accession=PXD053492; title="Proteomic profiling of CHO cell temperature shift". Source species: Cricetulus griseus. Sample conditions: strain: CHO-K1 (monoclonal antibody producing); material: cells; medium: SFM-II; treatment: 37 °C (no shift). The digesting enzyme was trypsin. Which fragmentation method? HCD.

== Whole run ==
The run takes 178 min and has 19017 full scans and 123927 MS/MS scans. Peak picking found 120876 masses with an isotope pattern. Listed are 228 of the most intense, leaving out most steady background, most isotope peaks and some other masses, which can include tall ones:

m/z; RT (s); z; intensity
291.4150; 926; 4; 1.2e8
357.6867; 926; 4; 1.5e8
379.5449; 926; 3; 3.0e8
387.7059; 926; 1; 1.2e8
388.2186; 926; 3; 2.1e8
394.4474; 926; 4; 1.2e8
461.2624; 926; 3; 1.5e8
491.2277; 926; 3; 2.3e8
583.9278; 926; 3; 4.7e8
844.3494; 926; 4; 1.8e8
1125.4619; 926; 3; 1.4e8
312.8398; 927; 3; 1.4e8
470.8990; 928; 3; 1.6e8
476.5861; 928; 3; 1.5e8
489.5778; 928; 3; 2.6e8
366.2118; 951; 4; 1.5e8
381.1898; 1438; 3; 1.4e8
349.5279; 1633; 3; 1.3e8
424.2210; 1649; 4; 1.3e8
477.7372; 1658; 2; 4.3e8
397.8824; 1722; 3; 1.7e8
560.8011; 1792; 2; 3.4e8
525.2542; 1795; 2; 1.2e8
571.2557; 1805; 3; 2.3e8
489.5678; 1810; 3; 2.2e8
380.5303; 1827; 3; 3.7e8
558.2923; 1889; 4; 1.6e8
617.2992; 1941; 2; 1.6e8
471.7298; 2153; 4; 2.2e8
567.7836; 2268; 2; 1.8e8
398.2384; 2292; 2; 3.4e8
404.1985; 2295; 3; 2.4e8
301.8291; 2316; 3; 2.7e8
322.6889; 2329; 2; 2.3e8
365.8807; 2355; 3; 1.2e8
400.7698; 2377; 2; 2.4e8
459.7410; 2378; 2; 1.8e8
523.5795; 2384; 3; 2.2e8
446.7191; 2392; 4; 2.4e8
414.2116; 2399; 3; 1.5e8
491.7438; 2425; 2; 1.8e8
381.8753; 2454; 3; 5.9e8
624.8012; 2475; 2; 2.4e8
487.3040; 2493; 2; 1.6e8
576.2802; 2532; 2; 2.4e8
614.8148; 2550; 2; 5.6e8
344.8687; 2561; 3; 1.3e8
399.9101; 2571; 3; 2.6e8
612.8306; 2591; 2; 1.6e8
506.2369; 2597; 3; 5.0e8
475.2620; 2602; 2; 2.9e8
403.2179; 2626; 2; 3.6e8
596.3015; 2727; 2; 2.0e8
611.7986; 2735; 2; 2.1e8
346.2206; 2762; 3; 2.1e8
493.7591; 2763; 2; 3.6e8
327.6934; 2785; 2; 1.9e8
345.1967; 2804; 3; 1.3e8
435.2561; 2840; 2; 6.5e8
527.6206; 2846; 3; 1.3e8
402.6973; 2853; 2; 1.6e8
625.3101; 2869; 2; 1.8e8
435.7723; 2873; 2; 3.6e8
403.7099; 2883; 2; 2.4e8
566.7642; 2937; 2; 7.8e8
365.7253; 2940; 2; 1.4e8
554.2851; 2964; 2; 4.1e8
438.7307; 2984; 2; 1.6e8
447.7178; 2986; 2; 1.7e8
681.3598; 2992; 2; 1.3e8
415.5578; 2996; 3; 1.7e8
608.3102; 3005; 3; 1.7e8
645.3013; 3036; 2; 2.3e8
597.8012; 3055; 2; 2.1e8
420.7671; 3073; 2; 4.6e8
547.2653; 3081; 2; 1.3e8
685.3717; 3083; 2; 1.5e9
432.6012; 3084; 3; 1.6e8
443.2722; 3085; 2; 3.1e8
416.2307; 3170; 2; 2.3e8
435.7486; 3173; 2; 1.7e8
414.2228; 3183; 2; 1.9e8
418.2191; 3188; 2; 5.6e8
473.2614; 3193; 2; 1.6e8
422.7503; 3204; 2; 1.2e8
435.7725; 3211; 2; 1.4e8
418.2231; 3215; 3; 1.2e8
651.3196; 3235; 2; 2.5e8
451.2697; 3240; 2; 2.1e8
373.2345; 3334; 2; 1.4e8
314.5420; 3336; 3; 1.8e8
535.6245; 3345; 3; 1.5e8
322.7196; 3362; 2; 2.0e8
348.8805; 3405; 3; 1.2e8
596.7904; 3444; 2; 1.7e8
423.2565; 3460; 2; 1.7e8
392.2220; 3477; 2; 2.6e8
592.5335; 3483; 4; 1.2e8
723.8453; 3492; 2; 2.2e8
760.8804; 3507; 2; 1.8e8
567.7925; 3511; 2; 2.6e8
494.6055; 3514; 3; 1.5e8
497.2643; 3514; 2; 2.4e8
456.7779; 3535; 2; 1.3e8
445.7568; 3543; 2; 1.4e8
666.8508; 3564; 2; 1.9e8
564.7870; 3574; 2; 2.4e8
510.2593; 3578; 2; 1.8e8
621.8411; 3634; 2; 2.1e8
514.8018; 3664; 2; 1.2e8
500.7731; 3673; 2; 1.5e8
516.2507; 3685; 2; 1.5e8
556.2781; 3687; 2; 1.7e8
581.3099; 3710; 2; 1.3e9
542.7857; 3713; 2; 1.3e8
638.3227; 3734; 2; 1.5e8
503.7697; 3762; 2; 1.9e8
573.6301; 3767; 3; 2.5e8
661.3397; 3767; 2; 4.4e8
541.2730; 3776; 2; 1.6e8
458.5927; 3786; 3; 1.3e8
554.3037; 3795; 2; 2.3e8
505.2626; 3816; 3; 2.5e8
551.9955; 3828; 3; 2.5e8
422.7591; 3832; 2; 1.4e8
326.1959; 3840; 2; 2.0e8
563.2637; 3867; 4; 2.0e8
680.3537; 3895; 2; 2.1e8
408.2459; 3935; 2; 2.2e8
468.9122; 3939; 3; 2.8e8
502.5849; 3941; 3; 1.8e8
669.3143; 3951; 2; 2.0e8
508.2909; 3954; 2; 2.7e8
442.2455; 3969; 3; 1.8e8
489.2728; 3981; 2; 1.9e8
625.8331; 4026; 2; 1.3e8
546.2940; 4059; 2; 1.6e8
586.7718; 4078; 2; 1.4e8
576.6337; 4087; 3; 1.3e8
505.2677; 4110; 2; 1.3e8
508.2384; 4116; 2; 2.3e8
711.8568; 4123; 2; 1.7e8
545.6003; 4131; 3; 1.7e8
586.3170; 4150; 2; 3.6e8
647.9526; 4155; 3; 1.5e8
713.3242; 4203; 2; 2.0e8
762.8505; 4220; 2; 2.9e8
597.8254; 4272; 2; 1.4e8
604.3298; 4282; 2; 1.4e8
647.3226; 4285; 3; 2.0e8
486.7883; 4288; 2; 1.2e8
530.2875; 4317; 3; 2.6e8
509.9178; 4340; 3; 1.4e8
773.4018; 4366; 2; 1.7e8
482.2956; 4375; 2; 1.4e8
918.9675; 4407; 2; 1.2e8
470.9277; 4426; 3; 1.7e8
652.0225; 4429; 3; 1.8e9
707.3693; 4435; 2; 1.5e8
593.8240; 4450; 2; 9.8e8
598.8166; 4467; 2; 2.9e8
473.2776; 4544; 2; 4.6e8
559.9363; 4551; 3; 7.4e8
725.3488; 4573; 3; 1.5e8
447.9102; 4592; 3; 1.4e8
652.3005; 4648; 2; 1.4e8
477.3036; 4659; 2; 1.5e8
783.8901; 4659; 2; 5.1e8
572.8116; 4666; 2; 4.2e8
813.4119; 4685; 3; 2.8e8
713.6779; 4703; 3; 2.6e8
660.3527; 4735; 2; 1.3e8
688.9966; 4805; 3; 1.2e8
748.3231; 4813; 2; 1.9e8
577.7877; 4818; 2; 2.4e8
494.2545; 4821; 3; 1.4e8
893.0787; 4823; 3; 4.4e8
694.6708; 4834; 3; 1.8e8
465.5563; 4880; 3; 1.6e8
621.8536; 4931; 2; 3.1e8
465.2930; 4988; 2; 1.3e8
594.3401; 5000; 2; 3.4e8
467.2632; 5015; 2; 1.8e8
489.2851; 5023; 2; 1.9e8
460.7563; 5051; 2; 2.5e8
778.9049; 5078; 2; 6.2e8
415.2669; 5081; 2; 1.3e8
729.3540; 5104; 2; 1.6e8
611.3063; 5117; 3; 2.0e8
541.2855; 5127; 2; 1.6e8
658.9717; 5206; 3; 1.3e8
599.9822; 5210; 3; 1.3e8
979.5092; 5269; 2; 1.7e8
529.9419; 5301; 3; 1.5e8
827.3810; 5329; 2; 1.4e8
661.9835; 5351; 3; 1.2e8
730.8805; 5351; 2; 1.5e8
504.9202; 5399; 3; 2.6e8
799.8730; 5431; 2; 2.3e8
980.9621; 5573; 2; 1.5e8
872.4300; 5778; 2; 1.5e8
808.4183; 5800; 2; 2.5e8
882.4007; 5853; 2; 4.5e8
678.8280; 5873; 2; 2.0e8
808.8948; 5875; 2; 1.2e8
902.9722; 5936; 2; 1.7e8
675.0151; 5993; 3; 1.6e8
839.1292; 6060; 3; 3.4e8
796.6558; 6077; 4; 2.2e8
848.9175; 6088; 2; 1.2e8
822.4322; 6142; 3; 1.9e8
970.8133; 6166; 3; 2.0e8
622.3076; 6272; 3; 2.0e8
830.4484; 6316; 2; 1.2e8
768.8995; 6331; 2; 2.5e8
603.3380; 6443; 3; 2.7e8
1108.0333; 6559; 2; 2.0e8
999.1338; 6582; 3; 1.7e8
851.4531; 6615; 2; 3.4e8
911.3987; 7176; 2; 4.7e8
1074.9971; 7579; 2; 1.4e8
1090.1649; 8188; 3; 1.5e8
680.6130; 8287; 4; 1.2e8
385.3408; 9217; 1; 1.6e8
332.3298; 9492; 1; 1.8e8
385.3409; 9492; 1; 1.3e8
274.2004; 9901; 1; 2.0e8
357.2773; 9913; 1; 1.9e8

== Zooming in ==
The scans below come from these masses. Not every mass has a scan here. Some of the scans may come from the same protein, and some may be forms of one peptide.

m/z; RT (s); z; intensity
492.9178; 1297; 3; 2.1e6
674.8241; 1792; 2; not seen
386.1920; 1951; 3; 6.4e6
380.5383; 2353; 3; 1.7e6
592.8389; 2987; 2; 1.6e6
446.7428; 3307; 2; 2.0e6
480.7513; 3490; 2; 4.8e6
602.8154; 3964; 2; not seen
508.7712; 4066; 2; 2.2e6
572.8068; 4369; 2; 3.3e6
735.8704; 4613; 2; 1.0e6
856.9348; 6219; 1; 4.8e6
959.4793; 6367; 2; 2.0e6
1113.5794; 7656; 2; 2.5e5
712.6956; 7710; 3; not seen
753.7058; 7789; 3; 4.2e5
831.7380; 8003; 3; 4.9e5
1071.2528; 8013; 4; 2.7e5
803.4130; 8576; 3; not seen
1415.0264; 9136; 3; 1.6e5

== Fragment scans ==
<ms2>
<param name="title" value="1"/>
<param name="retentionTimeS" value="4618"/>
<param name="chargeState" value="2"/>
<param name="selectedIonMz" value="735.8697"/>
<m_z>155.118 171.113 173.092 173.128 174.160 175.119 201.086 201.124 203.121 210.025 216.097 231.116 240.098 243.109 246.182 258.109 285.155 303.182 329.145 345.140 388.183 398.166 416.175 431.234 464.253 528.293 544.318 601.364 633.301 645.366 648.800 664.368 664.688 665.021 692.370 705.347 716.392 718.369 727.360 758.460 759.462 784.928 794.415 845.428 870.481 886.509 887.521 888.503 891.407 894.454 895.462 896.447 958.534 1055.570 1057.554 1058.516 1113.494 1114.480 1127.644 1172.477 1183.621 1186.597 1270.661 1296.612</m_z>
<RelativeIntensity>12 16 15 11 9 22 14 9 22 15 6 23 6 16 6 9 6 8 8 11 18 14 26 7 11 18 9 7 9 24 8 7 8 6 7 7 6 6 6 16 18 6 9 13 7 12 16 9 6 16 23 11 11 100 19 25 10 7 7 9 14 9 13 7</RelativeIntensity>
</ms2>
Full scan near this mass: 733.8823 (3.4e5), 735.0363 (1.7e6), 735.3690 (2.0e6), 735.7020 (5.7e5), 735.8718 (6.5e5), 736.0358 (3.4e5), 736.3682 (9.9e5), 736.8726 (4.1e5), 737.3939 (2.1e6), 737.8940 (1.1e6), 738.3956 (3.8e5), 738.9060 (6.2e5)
ID: unknown

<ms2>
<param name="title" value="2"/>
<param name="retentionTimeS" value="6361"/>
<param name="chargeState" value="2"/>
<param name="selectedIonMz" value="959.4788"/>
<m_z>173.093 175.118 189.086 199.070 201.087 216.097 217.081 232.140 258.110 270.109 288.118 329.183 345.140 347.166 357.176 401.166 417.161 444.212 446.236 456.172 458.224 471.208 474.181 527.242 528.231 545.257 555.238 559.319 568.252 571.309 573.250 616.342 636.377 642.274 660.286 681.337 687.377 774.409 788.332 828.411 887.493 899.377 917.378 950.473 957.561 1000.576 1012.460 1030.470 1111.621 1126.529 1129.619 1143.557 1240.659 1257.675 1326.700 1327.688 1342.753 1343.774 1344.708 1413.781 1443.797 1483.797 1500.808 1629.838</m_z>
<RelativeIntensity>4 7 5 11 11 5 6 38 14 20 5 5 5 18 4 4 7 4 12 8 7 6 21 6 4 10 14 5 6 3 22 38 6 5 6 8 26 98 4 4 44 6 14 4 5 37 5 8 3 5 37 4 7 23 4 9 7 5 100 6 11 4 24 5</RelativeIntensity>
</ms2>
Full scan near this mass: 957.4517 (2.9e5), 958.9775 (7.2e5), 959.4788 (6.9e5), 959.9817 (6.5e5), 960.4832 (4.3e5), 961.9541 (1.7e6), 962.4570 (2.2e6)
ID: unknown
Several fragments fit a peptide of similar m/z: DTAEGVSQELISAGLVDGR, charge 2, m/z 958.98; its peaks: 175.118 y1 | 217.081 b2 | 232.140 y2 | 288.118 b3 | 347.166 y3 | 417.161 b4 | 446.236 y4 | 474.181 b5 | 559.319 y5 | 573.250 b6 | 616.342 y6 | 660.286 b7 | 687.377 y7 | 774.409 y8 | 887.493 y9 | 1000.576 y10 | 1030.470 b10 | 1129.619 y11 | 1143.557 b11 | 1257.675 y12 | 1344.708 y13 | 1500.808 y15 | 1629.838 y16

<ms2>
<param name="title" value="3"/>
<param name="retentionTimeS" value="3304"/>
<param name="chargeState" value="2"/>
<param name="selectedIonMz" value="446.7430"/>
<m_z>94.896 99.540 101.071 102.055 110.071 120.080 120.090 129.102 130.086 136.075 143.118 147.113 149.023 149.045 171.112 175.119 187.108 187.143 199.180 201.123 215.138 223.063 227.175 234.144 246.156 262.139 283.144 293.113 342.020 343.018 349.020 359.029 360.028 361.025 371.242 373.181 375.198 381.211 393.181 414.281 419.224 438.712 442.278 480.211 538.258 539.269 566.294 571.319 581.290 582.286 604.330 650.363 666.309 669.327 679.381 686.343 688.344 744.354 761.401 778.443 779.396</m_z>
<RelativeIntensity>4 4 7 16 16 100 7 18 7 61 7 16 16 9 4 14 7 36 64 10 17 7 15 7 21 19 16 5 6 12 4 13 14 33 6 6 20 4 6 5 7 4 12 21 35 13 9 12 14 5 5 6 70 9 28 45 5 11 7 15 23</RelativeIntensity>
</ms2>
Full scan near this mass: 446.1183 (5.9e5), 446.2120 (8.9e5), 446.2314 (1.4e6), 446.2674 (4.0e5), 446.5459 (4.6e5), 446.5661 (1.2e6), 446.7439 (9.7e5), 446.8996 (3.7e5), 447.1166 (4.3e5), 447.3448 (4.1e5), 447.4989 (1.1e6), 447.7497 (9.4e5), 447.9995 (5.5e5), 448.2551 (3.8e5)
ID: LLSVSMDK, 99%
From: Elongator complex protein 2 (Elp2, A0A8C2LN87)
Ion assignments: 147.113 y1 +K | 262.139 y2 +D | 393.181 y3 +M | 480.211 y4 +S | 666.309 y6 +SV | 779.396 y7 +L | 227.175 b2 +LL | 129.102 y1-18 | 130.086 y1-17 | 199.180 a2

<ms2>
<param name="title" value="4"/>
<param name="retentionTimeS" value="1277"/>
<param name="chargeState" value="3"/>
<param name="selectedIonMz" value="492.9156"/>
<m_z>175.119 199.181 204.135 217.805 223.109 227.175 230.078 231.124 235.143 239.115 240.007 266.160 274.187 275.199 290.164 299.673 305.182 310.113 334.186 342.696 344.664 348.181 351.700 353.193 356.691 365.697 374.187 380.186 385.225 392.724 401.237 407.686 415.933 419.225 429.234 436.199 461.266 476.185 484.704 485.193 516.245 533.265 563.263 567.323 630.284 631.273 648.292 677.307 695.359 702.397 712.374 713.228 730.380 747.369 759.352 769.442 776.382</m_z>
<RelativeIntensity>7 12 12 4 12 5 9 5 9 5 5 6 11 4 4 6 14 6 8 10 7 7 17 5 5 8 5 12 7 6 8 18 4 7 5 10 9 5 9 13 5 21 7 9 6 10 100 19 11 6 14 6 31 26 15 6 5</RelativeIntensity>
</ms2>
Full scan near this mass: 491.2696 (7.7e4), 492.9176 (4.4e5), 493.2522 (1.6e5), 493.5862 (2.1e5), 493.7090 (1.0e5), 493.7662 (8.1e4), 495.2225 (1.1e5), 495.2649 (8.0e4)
ID: KHTLSYVDNNTGK, 99%
From: Succinate dehydrogenase [ubiquinone] flavoprotein subunit, mitochondrial (Sdha, A0A3L7I877)
Ion assignments: 204.135 y2 +GK | 305.182 y3 +T | 419.225 y4 +N | 533.265 y5 +N | 648.292 y6 +D | 747.369 y7 +V | 374.187 y7(2+) | 266.160 b2 +KH | 567.323 b5 +TLS | 730.380 b6 +Y | 365.697 b6(2+) | 516.245 y5-17 | 630.284 y6-18 | 631.273 y6-17 | 712.374 b6-18 | 356.691 b6-18(2+) | 702.397 a6 | 230.078 internal DN | 239.115 internal HT

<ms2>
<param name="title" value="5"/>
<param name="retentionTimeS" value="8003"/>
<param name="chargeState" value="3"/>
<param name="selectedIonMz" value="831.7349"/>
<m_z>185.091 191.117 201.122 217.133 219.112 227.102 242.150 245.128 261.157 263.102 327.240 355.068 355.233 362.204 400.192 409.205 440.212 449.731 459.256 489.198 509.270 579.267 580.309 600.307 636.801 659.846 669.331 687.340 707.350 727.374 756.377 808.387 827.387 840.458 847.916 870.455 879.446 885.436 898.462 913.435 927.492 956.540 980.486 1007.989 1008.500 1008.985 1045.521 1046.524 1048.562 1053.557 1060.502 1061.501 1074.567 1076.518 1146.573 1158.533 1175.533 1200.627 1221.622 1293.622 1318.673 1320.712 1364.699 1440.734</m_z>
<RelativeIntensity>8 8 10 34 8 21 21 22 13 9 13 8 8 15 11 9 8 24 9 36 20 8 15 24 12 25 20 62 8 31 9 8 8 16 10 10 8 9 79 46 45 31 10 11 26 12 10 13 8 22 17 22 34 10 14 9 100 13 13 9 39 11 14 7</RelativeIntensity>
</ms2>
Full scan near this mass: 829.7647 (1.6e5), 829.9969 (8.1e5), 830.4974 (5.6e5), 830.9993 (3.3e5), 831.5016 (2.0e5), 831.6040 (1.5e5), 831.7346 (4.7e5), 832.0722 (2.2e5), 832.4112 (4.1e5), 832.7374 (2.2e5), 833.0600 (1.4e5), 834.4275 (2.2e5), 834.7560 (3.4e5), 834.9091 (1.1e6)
ID: RQDVTSPEFDPFFSLFAFTNK, 99%
From: Elongator complex protein 2 (Elp2, A0A8C2LN87)
Ion assignments: 261.157 y2 +NK | 362.204 y3 +T | 509.270 y4 +F | 580.309 y5 +A | 727.374 y6 +F | 840.458 y7 +L | 927.492 y8 +S | 1074.567 y9 +F | 1221.622 y10 +F | 1318.673 y11 +P | 659.846 y11(2+) | 400.192 b3 +RQD | 600.307 b5 +VT | 687.340 b6 +S | 913.435 b8 +PE | 1060.502 b9 +F | 1175.533 b10 +D | 636.801 b11(2+) +P | 827.387 b14(2+) +FFS | 669.331 b6-18 | 579.267 b10-18(2+) | 885.436 a8 | 185.091 internal SP | 191.117 internal FA-28 | 201.122 internal VT | 217.133 internal PF-28 | 219.112 internal FA | 227.102 internal PE | 245.128 internal PF | 263.102 internal FD | 489.198 internal PEFD | 1061.501 b9 M+1
Probably mixed in: ALGLPSSGEGLAFFTFPNIDNPTK, charge 3, m/z 831.76; its peaks: 242.150 b3 | 355.233 b4 | 459.256 y4 | 898.462 y8 | 1045.521 y9 | 1053.557 b12 | 1146.573 y10 | 1200.627 b13

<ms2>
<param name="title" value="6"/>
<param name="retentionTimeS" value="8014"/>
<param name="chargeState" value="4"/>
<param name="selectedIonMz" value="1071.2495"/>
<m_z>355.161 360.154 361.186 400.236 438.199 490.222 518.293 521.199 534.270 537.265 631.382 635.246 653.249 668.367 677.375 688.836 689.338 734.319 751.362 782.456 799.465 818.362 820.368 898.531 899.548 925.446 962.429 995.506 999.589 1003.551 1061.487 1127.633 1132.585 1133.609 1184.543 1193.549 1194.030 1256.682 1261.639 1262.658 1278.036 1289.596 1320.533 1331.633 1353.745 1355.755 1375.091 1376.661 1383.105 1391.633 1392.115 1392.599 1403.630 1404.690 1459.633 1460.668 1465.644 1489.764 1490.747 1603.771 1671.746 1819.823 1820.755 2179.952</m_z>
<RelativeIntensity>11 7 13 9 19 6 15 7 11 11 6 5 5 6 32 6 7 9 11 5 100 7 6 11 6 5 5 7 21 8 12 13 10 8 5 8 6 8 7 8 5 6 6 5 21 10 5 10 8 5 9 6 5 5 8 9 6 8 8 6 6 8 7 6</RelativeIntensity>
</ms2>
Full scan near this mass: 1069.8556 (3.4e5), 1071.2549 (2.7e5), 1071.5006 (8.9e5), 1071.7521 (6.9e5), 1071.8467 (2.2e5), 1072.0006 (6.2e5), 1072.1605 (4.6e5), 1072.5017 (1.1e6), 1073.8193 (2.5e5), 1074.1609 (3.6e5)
ID: NFVENFC(+57.02)SISGQSLDHLLYDDDPDFPEGATVPALGLSNK, 90%
From: Elongator complex protein 2 (Elp2, A0A8C2LN87)
Ion assignments: 518.293 y5 | 631.382 y6 +L | 799.465 y8 +PA | 400.236 y8(2+) | 898.531 y9 +V | 999.589 y10 +T | 1127.633 y12 +GA | 1256.682 y13 +E | 1353.745 y14 +P | 677.375 y14(2+) | 361.186 b3 +NFV | 490.222 b4 +E | 782.456 y8-17 | 668.367 y14-18(2+) | 734.319 b6-17 | 1383.105 b24-17(2+) | 355.161 internal PEGA | 360.154 internal PDF

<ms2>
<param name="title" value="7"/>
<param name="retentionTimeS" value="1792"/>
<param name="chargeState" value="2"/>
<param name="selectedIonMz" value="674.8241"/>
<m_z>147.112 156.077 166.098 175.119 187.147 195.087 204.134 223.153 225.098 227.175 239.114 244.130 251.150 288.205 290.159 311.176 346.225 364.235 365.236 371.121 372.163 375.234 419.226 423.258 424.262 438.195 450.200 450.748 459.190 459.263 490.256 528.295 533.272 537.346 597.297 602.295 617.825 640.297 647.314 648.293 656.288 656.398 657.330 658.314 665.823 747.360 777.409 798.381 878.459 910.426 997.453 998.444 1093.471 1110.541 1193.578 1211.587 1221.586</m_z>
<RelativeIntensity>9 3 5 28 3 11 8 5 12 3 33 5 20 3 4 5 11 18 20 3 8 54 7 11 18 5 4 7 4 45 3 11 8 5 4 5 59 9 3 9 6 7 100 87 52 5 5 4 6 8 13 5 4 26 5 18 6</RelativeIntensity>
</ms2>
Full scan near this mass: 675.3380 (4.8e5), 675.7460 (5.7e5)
Compared with scan 4, the neutral mass is about 128.09 Da lighter. Recurring here: scan 4's y2, y4, y5, y6 and y7. Shifted by that mass: that scan's b6 to 602.295 (b5 here).
ID: HTLSYVDNNTGK, 99%
From: Succinate dehydrogenase [ubiquinone] flavoprotein subunit, mitochondrial (Sdha, A0A3L7I877)
Ion assignments: 147.112 y1 +K | 204.134 y2 +G | 419.226 y4 +NT | 533.272 y5 +N | 648.293 y6 +D | 747.360 y7 +V | 910.426 y8 +Y | 997.453 y9 +S | 1110.541 y10 +L | 1211.587 y11 +T | 239.114 b2 +HT | 602.295 b5 +LSY | 1193.578 y11-18 | 597.297 y11-18(2+) | 798.381 b7-18 | 665.823 parent-18(2+)

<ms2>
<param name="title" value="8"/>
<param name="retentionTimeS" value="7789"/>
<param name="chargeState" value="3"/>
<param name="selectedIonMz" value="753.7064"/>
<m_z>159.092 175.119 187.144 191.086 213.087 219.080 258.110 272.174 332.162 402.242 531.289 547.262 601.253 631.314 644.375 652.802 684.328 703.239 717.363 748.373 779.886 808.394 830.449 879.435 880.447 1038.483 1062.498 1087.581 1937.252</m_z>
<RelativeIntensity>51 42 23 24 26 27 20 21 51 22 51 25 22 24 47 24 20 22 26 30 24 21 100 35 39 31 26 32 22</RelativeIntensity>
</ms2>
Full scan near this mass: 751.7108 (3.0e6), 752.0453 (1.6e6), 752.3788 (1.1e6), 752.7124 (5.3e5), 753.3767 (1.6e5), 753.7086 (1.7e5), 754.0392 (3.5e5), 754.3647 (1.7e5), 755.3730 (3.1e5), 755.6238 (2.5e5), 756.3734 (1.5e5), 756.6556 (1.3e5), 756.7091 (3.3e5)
ID: SMILWAPDEESGIWLEQVR, 90%
From: Elongator complex protein 2 (Elp2, A0A8C2LN87)
Ion assignments: 175.119 y1 +R | 402.242 y3 +QV | 531.289 y4 +E | 644.375 y5 +L | 830.449 y6 +W | 1087.581 y9 +SGI | 219.080 b2 +SM | 332.162 b3 +I | 191.086 a2 | 213.087 internal PD | 258.110 internal EQ | 159.092 imm W

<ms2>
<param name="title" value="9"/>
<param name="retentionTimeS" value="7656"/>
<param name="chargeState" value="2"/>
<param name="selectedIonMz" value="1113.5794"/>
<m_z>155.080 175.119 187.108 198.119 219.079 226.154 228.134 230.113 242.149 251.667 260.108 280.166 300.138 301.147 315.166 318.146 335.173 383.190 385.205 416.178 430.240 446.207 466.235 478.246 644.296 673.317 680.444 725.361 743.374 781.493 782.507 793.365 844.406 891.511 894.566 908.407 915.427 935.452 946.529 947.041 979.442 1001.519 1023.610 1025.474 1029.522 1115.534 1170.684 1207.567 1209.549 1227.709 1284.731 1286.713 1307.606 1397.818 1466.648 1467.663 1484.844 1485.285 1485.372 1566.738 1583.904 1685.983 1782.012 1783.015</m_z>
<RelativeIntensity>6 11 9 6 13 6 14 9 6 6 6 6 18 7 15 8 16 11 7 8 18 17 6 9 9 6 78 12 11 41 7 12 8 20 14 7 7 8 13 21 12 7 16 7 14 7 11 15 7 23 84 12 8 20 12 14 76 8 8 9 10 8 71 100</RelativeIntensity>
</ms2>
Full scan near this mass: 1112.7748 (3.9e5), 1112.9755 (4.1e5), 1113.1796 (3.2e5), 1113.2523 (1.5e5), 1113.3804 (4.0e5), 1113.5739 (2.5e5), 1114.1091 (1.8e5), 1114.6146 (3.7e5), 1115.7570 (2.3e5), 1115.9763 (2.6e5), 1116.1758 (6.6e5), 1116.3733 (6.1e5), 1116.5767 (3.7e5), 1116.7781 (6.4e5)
ID: no confident match

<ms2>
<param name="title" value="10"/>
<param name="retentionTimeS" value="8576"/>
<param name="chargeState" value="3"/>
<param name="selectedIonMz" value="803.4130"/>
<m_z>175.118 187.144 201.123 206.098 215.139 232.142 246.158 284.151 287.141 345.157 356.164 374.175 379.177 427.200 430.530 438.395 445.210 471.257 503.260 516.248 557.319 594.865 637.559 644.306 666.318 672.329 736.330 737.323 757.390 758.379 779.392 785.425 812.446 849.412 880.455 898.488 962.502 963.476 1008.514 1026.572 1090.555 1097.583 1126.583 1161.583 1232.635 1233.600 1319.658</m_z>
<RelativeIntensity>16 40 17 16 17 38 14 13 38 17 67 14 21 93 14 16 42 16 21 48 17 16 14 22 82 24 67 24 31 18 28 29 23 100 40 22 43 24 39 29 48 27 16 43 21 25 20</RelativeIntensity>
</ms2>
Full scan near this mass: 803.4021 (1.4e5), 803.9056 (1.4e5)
ID: TLELQNLMLC(+57.02)ALQTIYGAEAR, 90%
From: Succinate dehydrogenase [ubiquinone] flavoprotein subunit, mitochondrial (Sdha, A0A3L7I877)
Ion assignments: 175.118 y1 +R | 246.158 y2 +A | 503.260 y5 +GAE | 666.318 y6 +Y | 779.392 y7 +I | 880.455 y8 +T | 1008.514 y9 +Q | 215.139 b2 +TL | 812.446 b7 | 187.144 a2 | 345.157 internal LC(+57.02)A

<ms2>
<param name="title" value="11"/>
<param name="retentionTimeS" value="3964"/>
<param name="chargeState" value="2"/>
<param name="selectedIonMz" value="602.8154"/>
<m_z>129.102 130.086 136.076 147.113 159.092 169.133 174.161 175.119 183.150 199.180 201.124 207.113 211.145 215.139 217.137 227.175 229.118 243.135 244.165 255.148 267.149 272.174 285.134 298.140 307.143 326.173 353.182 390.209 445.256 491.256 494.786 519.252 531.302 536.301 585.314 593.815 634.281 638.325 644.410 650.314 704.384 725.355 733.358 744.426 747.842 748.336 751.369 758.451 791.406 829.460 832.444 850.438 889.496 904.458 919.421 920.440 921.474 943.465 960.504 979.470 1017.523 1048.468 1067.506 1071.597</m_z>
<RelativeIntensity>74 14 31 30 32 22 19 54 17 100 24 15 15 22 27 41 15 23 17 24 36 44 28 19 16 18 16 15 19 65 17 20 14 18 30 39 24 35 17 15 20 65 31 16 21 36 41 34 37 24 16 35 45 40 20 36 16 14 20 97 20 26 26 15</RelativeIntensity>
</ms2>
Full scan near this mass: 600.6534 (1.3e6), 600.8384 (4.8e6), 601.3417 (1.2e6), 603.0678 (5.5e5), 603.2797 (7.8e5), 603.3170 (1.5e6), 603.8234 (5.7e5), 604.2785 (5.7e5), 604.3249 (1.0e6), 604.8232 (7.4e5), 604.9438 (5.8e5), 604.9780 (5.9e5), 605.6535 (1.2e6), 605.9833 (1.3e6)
ID: ESVMNLDKLR, 75%; or LMQQLLESDK, 15%
From: Succinate dehydrogenase [ubiquinone] flavoprotein subunit, mitochondrial (Sdha, A0A3L7I877), if the peptide is right
Ion assignments, assuming the first: 175.119 y1 +R | 644.410 y5 | 758.451 y6 +N | 889.496 y7 +M | 445.256 y7(2+) | 494.786 y8(2+) +V | 298.140 b3-18 | 593.815 parent-18(2+)

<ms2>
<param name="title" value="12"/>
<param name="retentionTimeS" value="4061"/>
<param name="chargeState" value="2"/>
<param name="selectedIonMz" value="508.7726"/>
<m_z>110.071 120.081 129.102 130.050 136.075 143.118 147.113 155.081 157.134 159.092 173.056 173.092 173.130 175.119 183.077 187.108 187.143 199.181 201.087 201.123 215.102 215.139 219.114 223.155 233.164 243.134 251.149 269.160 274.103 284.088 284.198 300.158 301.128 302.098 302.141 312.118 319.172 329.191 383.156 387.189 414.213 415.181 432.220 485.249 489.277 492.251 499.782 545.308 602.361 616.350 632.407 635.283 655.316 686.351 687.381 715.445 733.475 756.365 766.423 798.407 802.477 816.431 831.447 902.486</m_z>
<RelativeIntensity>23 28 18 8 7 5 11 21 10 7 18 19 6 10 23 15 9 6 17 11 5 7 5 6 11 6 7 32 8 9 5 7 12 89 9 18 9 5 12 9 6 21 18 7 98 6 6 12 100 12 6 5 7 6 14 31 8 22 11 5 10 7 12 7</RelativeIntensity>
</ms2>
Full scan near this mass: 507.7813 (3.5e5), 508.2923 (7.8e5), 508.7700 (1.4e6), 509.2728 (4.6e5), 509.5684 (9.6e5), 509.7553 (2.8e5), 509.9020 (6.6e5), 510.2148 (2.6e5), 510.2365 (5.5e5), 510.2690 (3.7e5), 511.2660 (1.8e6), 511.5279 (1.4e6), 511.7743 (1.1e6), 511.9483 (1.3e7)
ID: DGEIIGLSGR, 99%
From: Tripeptidyl-peptidase 2 (Tpp2, A0A3L7IBC8)
Ion assignments: 175.119 y1 +R | 319.172 y3 +SG | 489.277 y5 +GL | 602.361 y6 +I | 715.445 y7 +I | 173.056 b2 +DG | 302.098 b3 +E | 415.181 b4 +I | 284.088 b3-18 | 274.103 a3 | 387.189 a4 | 173.130 internal LS-28 | 201.123 internal LS | 215.139 internal EI-28 | 243.134 internal EI | 284.198 internal IIG | 300.158 internal GEI

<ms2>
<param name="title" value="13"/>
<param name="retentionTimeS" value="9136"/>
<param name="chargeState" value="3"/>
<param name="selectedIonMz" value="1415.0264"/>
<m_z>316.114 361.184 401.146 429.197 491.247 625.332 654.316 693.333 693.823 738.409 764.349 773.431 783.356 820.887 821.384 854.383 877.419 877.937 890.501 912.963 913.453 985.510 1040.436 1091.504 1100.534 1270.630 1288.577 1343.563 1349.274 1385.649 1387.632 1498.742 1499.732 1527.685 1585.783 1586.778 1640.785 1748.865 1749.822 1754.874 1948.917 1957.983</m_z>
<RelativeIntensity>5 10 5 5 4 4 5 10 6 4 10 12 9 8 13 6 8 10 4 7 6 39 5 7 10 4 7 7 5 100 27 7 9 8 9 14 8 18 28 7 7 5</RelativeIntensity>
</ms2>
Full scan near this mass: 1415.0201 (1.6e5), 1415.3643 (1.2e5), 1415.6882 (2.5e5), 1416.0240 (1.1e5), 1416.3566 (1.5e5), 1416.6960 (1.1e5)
ID: VLYDYEAADSSELALLADELITVYSLPGMDPDWLIGER, 90%
From: Endophilin-B2 (Sh3glb2, A0A8C2MGJ9)
Ion assignments: 361.184 y3 +GER | 773.431 y6 +WLI | 985.510 y8 +PD | 1100.534 y9 +D | 1288.577 y11 +GM | 1385.649 y12 +P | 693.333 y12(2+) | 1498.742 y13 +L | 1585.783 y14 +S | 1748.865 y15 +Y | 1948.917 y17 +TV | 491.247 b4 | 654.316 b5 +Y | 783.356 b6 +E | 854.383 b7 +A | 1343.563 b12 | 1527.685 b14 +LA | 1640.785 b15 +L | 316.114 internal ADE | 401.146 internal PGMD | 429.197 internal LADE | 625.332 internal PDWLI | 1586.778 y14 M+1

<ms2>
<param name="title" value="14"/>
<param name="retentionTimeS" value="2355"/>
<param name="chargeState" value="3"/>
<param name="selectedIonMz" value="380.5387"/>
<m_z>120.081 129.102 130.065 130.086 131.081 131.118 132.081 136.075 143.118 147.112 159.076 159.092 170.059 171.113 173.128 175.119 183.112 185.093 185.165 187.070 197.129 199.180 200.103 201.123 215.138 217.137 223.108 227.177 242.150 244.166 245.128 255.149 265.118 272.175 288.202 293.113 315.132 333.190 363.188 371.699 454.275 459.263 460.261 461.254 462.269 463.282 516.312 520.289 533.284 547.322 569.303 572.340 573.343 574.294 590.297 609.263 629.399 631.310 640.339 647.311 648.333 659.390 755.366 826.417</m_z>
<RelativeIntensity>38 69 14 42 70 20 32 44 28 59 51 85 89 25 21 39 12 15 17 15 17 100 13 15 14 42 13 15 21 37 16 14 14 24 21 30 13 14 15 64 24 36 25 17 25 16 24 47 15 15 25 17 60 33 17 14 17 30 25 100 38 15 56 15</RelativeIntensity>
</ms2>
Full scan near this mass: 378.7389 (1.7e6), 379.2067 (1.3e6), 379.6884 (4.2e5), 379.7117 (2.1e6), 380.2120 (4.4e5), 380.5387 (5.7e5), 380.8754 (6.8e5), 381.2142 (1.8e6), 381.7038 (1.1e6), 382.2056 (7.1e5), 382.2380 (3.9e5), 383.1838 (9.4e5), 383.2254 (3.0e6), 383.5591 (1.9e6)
ID: LLSADADGHIK, 99%
From: Mediator of RNA polymerase II transcription subunit 16 (Med16, A0A9J7G3H8)
Ion assignments: 147.112 y1 +K | 454.275 y4 +GHI | 569.303 y5 +D | 640.339 y6 +A | 755.366 y7 +D | 227.177 b2 +LL | 129.102 y1-18 | 130.086 y1-17 | 199.180 a2

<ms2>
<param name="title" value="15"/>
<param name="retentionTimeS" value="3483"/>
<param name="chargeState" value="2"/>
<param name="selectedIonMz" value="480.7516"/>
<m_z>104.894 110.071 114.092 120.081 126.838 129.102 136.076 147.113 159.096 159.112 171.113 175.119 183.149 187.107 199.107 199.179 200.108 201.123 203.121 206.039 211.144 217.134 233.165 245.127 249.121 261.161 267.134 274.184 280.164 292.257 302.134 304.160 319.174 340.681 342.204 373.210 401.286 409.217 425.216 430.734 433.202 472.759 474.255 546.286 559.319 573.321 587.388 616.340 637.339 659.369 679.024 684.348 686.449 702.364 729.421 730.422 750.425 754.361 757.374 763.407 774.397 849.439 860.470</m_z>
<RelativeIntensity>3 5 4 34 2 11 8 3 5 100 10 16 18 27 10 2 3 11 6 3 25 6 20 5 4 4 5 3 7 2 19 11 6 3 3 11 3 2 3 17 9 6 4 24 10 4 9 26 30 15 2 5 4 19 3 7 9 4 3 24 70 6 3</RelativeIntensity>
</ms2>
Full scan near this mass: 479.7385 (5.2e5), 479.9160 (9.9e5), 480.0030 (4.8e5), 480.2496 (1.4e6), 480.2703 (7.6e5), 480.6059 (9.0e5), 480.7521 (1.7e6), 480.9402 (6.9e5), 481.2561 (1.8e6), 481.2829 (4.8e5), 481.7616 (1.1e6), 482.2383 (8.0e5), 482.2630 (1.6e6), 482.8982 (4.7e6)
ID: SVDILEER, 99%
From: Isoamyl acetate-hydrolyzing esterase 1 homolog (I79_023269, G3IHH9)
Ion assignments: 175.119 y1 +R | 304.160 y2 +E | 433.202 y3 +E | 546.286 y4 +L | 659.369 y5 +I | 774.397 y6 +D | 187.107 b2 +SV | 302.134 b3 +D | 757.374 y6-17 | 159.112 a2

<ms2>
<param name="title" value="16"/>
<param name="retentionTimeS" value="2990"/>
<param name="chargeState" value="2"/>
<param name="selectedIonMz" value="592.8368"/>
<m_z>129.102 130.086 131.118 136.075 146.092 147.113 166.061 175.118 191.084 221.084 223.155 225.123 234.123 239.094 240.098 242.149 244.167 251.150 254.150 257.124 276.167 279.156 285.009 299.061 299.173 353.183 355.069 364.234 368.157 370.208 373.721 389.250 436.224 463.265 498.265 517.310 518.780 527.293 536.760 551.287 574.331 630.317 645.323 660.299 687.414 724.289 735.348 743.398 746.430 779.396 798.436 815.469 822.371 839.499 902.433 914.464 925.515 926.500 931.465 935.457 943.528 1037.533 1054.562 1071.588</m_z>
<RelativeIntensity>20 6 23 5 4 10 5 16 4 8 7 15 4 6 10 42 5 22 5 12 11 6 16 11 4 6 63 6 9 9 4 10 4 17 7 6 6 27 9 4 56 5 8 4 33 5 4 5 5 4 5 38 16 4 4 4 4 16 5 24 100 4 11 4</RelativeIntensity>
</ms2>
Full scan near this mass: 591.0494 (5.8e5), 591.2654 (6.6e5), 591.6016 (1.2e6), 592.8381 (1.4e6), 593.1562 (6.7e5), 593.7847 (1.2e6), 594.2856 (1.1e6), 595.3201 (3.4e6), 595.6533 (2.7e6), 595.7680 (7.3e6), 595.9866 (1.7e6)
ID: IQQQLGQLTR, 99%
From: NF-kappa-B inhibitor alpha (Nfkbia, A0A8C2N0N7)
Ion assignments: 175.118 y1 +R | 276.167 y2 +T | 389.250 y3 +L | 517.310 y4 +Q | 574.331 y5 +G | 687.414 y6 +L | 815.469 y7 +Q | 943.528 y8 +Q | 1071.588 y9 +Q | 242.149 b2 +IQ | 370.208 b3 +Q | 498.265 b4 +Q | 279.156 y5-17(2+) | 798.436 y7-17 | 925.515 y8-18 | 926.500 y8-17 | 463.265 y8-18(2+) | 1054.562 y9-17 | 527.293 y9-18(2+) | 225.123 b2-17 | 353.183 b3-17 | 779.396 b7-17 | 257.124 internal QQ | 299.173 internal QLG

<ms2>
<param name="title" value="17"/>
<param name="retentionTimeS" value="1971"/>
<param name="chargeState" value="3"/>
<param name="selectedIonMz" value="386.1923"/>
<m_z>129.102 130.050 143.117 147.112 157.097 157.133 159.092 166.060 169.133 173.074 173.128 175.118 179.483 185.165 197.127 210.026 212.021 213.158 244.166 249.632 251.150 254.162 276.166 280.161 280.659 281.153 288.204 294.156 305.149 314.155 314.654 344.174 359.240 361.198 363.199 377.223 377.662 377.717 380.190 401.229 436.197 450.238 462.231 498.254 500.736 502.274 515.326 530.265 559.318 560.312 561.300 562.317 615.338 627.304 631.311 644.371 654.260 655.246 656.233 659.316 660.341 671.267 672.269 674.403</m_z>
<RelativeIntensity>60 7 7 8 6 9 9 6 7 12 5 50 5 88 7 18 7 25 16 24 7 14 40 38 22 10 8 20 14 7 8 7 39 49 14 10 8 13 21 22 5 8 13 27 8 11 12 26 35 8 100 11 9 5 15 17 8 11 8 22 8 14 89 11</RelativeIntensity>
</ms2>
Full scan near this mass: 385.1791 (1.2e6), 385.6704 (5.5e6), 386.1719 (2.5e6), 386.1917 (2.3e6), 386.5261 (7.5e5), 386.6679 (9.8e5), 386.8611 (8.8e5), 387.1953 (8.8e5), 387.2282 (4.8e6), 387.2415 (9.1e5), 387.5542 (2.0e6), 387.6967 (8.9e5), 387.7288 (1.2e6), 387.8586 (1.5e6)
ID: RPFEEHWR, 99%
From: Succinate dehydrogenase [ubiquinone] flavoprotein subunit, mitochondrial (Sdha, A0A3L7I877)
Ion assignments: 175.118 y1 +R | 361.198 y2 +W | 498.254 y3 +H | 249.632 y3(2+) | 627.304 y4 +E | 314.155 y4(2+) | 500.736 y7(2+) +PFE | 254.162 b2 +RP | 401.229 b3 +F | 530.265 b4 +E | 659.316 b5 +E | 344.174 y2-17 | 305.149 y4-18(2+) | 502.274 a4 | 380.190 parent-18(3+) | 159.092 imm W

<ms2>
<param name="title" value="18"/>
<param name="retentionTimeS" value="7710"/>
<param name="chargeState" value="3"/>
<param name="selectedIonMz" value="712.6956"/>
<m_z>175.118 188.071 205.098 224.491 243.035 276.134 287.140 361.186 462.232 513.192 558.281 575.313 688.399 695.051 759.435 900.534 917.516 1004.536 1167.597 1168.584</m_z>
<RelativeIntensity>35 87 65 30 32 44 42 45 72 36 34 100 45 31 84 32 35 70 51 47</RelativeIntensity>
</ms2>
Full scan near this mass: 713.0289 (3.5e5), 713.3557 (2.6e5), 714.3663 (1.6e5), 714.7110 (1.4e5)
ID: (+42.01)-MLGQQQQLYSSAALLTGER, 99%
From: Inhibitor of growth protein (Ing2, A0A3L7IIQ8)
Ion assignments: 175.118 y1 +R | 361.186 y3 +GE | 462.232 y4 +T | 575.313 y5 +L | 688.399 y6 +L | 759.435 y7 +A | 1004.536 y10 +SSA | 1167.597 y11 +Y | 287.140 b2 +(+42.01)-ML | 558.281 y5-17

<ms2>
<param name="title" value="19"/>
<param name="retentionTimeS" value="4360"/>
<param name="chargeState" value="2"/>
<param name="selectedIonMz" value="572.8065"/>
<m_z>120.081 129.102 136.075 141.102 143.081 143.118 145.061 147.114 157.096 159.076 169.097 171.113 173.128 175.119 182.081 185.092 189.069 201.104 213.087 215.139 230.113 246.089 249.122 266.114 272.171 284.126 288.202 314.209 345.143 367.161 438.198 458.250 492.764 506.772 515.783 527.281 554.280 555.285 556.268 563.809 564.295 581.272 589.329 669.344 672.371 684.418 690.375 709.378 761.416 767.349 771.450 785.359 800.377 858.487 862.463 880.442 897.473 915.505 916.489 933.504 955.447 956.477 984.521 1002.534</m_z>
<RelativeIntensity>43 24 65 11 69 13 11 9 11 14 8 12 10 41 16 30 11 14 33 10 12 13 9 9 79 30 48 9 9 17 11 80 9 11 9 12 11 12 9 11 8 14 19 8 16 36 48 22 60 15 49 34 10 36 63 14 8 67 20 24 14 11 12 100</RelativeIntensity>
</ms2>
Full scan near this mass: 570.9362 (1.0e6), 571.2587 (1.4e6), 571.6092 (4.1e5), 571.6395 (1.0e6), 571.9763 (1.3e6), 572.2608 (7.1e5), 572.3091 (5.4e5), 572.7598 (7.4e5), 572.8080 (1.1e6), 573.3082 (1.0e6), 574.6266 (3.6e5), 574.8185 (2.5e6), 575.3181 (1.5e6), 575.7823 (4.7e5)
ID: AASGSSLLWPR, 99%
From: Isoamyl acetate-hydrolyzing esterase 1 homolog (I79_023269, G3IHH9)
Ion assignments: 175.119 y1 +R | 272.171 y2 +P | 458.250 y3 +W | 684.418 y5 +LL | 771.450 y6 +S | 858.487 y7 +S | 915.505 y8 +G | 1002.534 y9 +S | 143.081 b2 +AA | 230.113 b3 +S | 984.521 y9-18 | 492.764 y9-18(2+) | 556.268 b7-18 | 563.809 parent-18(2+) | 564.295 parent-17(2+) | 314.209 internal SLL

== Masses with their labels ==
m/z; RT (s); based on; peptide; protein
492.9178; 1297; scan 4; KHTLSYVDNNTGK; Sdha
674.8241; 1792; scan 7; HTLSYVDNNTGK; Sdha
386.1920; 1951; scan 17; RPFEEHWR; Sdha
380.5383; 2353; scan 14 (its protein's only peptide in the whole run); LLSADADGHIK; Med16 (rests on one peptide)
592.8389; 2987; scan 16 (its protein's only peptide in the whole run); IQQQLGQLTR; Nfkbia (rests on one peptide)
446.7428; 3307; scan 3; LLSVSMDK; Elp2
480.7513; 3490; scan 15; SVDILEER; Isoamyl acetate-hydrolyzing esterase 1 homolog (G3IHH9)
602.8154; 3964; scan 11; ESVMNLDKLR (uncertain); Sdha, if the peptide is right
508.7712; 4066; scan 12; DGEIIGLSGR; Tpp2
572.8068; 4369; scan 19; AASGSSLLWPR; Isoamyl acetate-hydrolyzing esterase 1 homolog (G3IHH9)
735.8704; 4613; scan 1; unlabelled; -
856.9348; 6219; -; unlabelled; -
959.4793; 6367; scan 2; unlabelled; -
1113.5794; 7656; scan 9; unlabelled; -
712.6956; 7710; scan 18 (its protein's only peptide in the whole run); (+42.01)-MLGQQQQLYSSAALLTGER; Ing2 (rests on one peptide)
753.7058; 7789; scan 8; SMILWAPDEESGIWLEQVR; Elp2
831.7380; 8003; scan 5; RQDVTSPEFDPFFSLFAFTNK; Elp2
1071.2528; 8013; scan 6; NFVENFC(+57.02)SISGQSLDHLLYDDDPDFPEGATVPALGLSNK; Elp2
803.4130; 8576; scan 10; TLELQNLMLC(+57.02)ALQTIYGAEAR; Sdha
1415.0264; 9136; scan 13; VLYDYEAADSSELALLADELITVYSLPGMDPDWLIGER; Sh3glb2

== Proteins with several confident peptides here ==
- Scans 3, 5, 6 and 8: 4 peptides of Elongator complex protein 2 (Elp2, A0A8C2LN87). These scans cover residues 306-332, 468-506 and 641-661 of its 833 residues.
- Scans 4, 7, 10 and 17: 4 peptides of Succinate dehydrogenase [ubiquinone] flavoprotein subunit, mitochondrial (Sdha, A0A3L7I877). These scans cover residues 565-585 and 616-636 of its 664 residues. Scan 11 may belong here too.
- Scans 15 and 19: 2 peptides of Isoamyl acetate-hydrolyzing esterase 1 homolog (I79_023269, G3IHH9). These scans cover residues 54-64 and 151-158 of its 280 residues.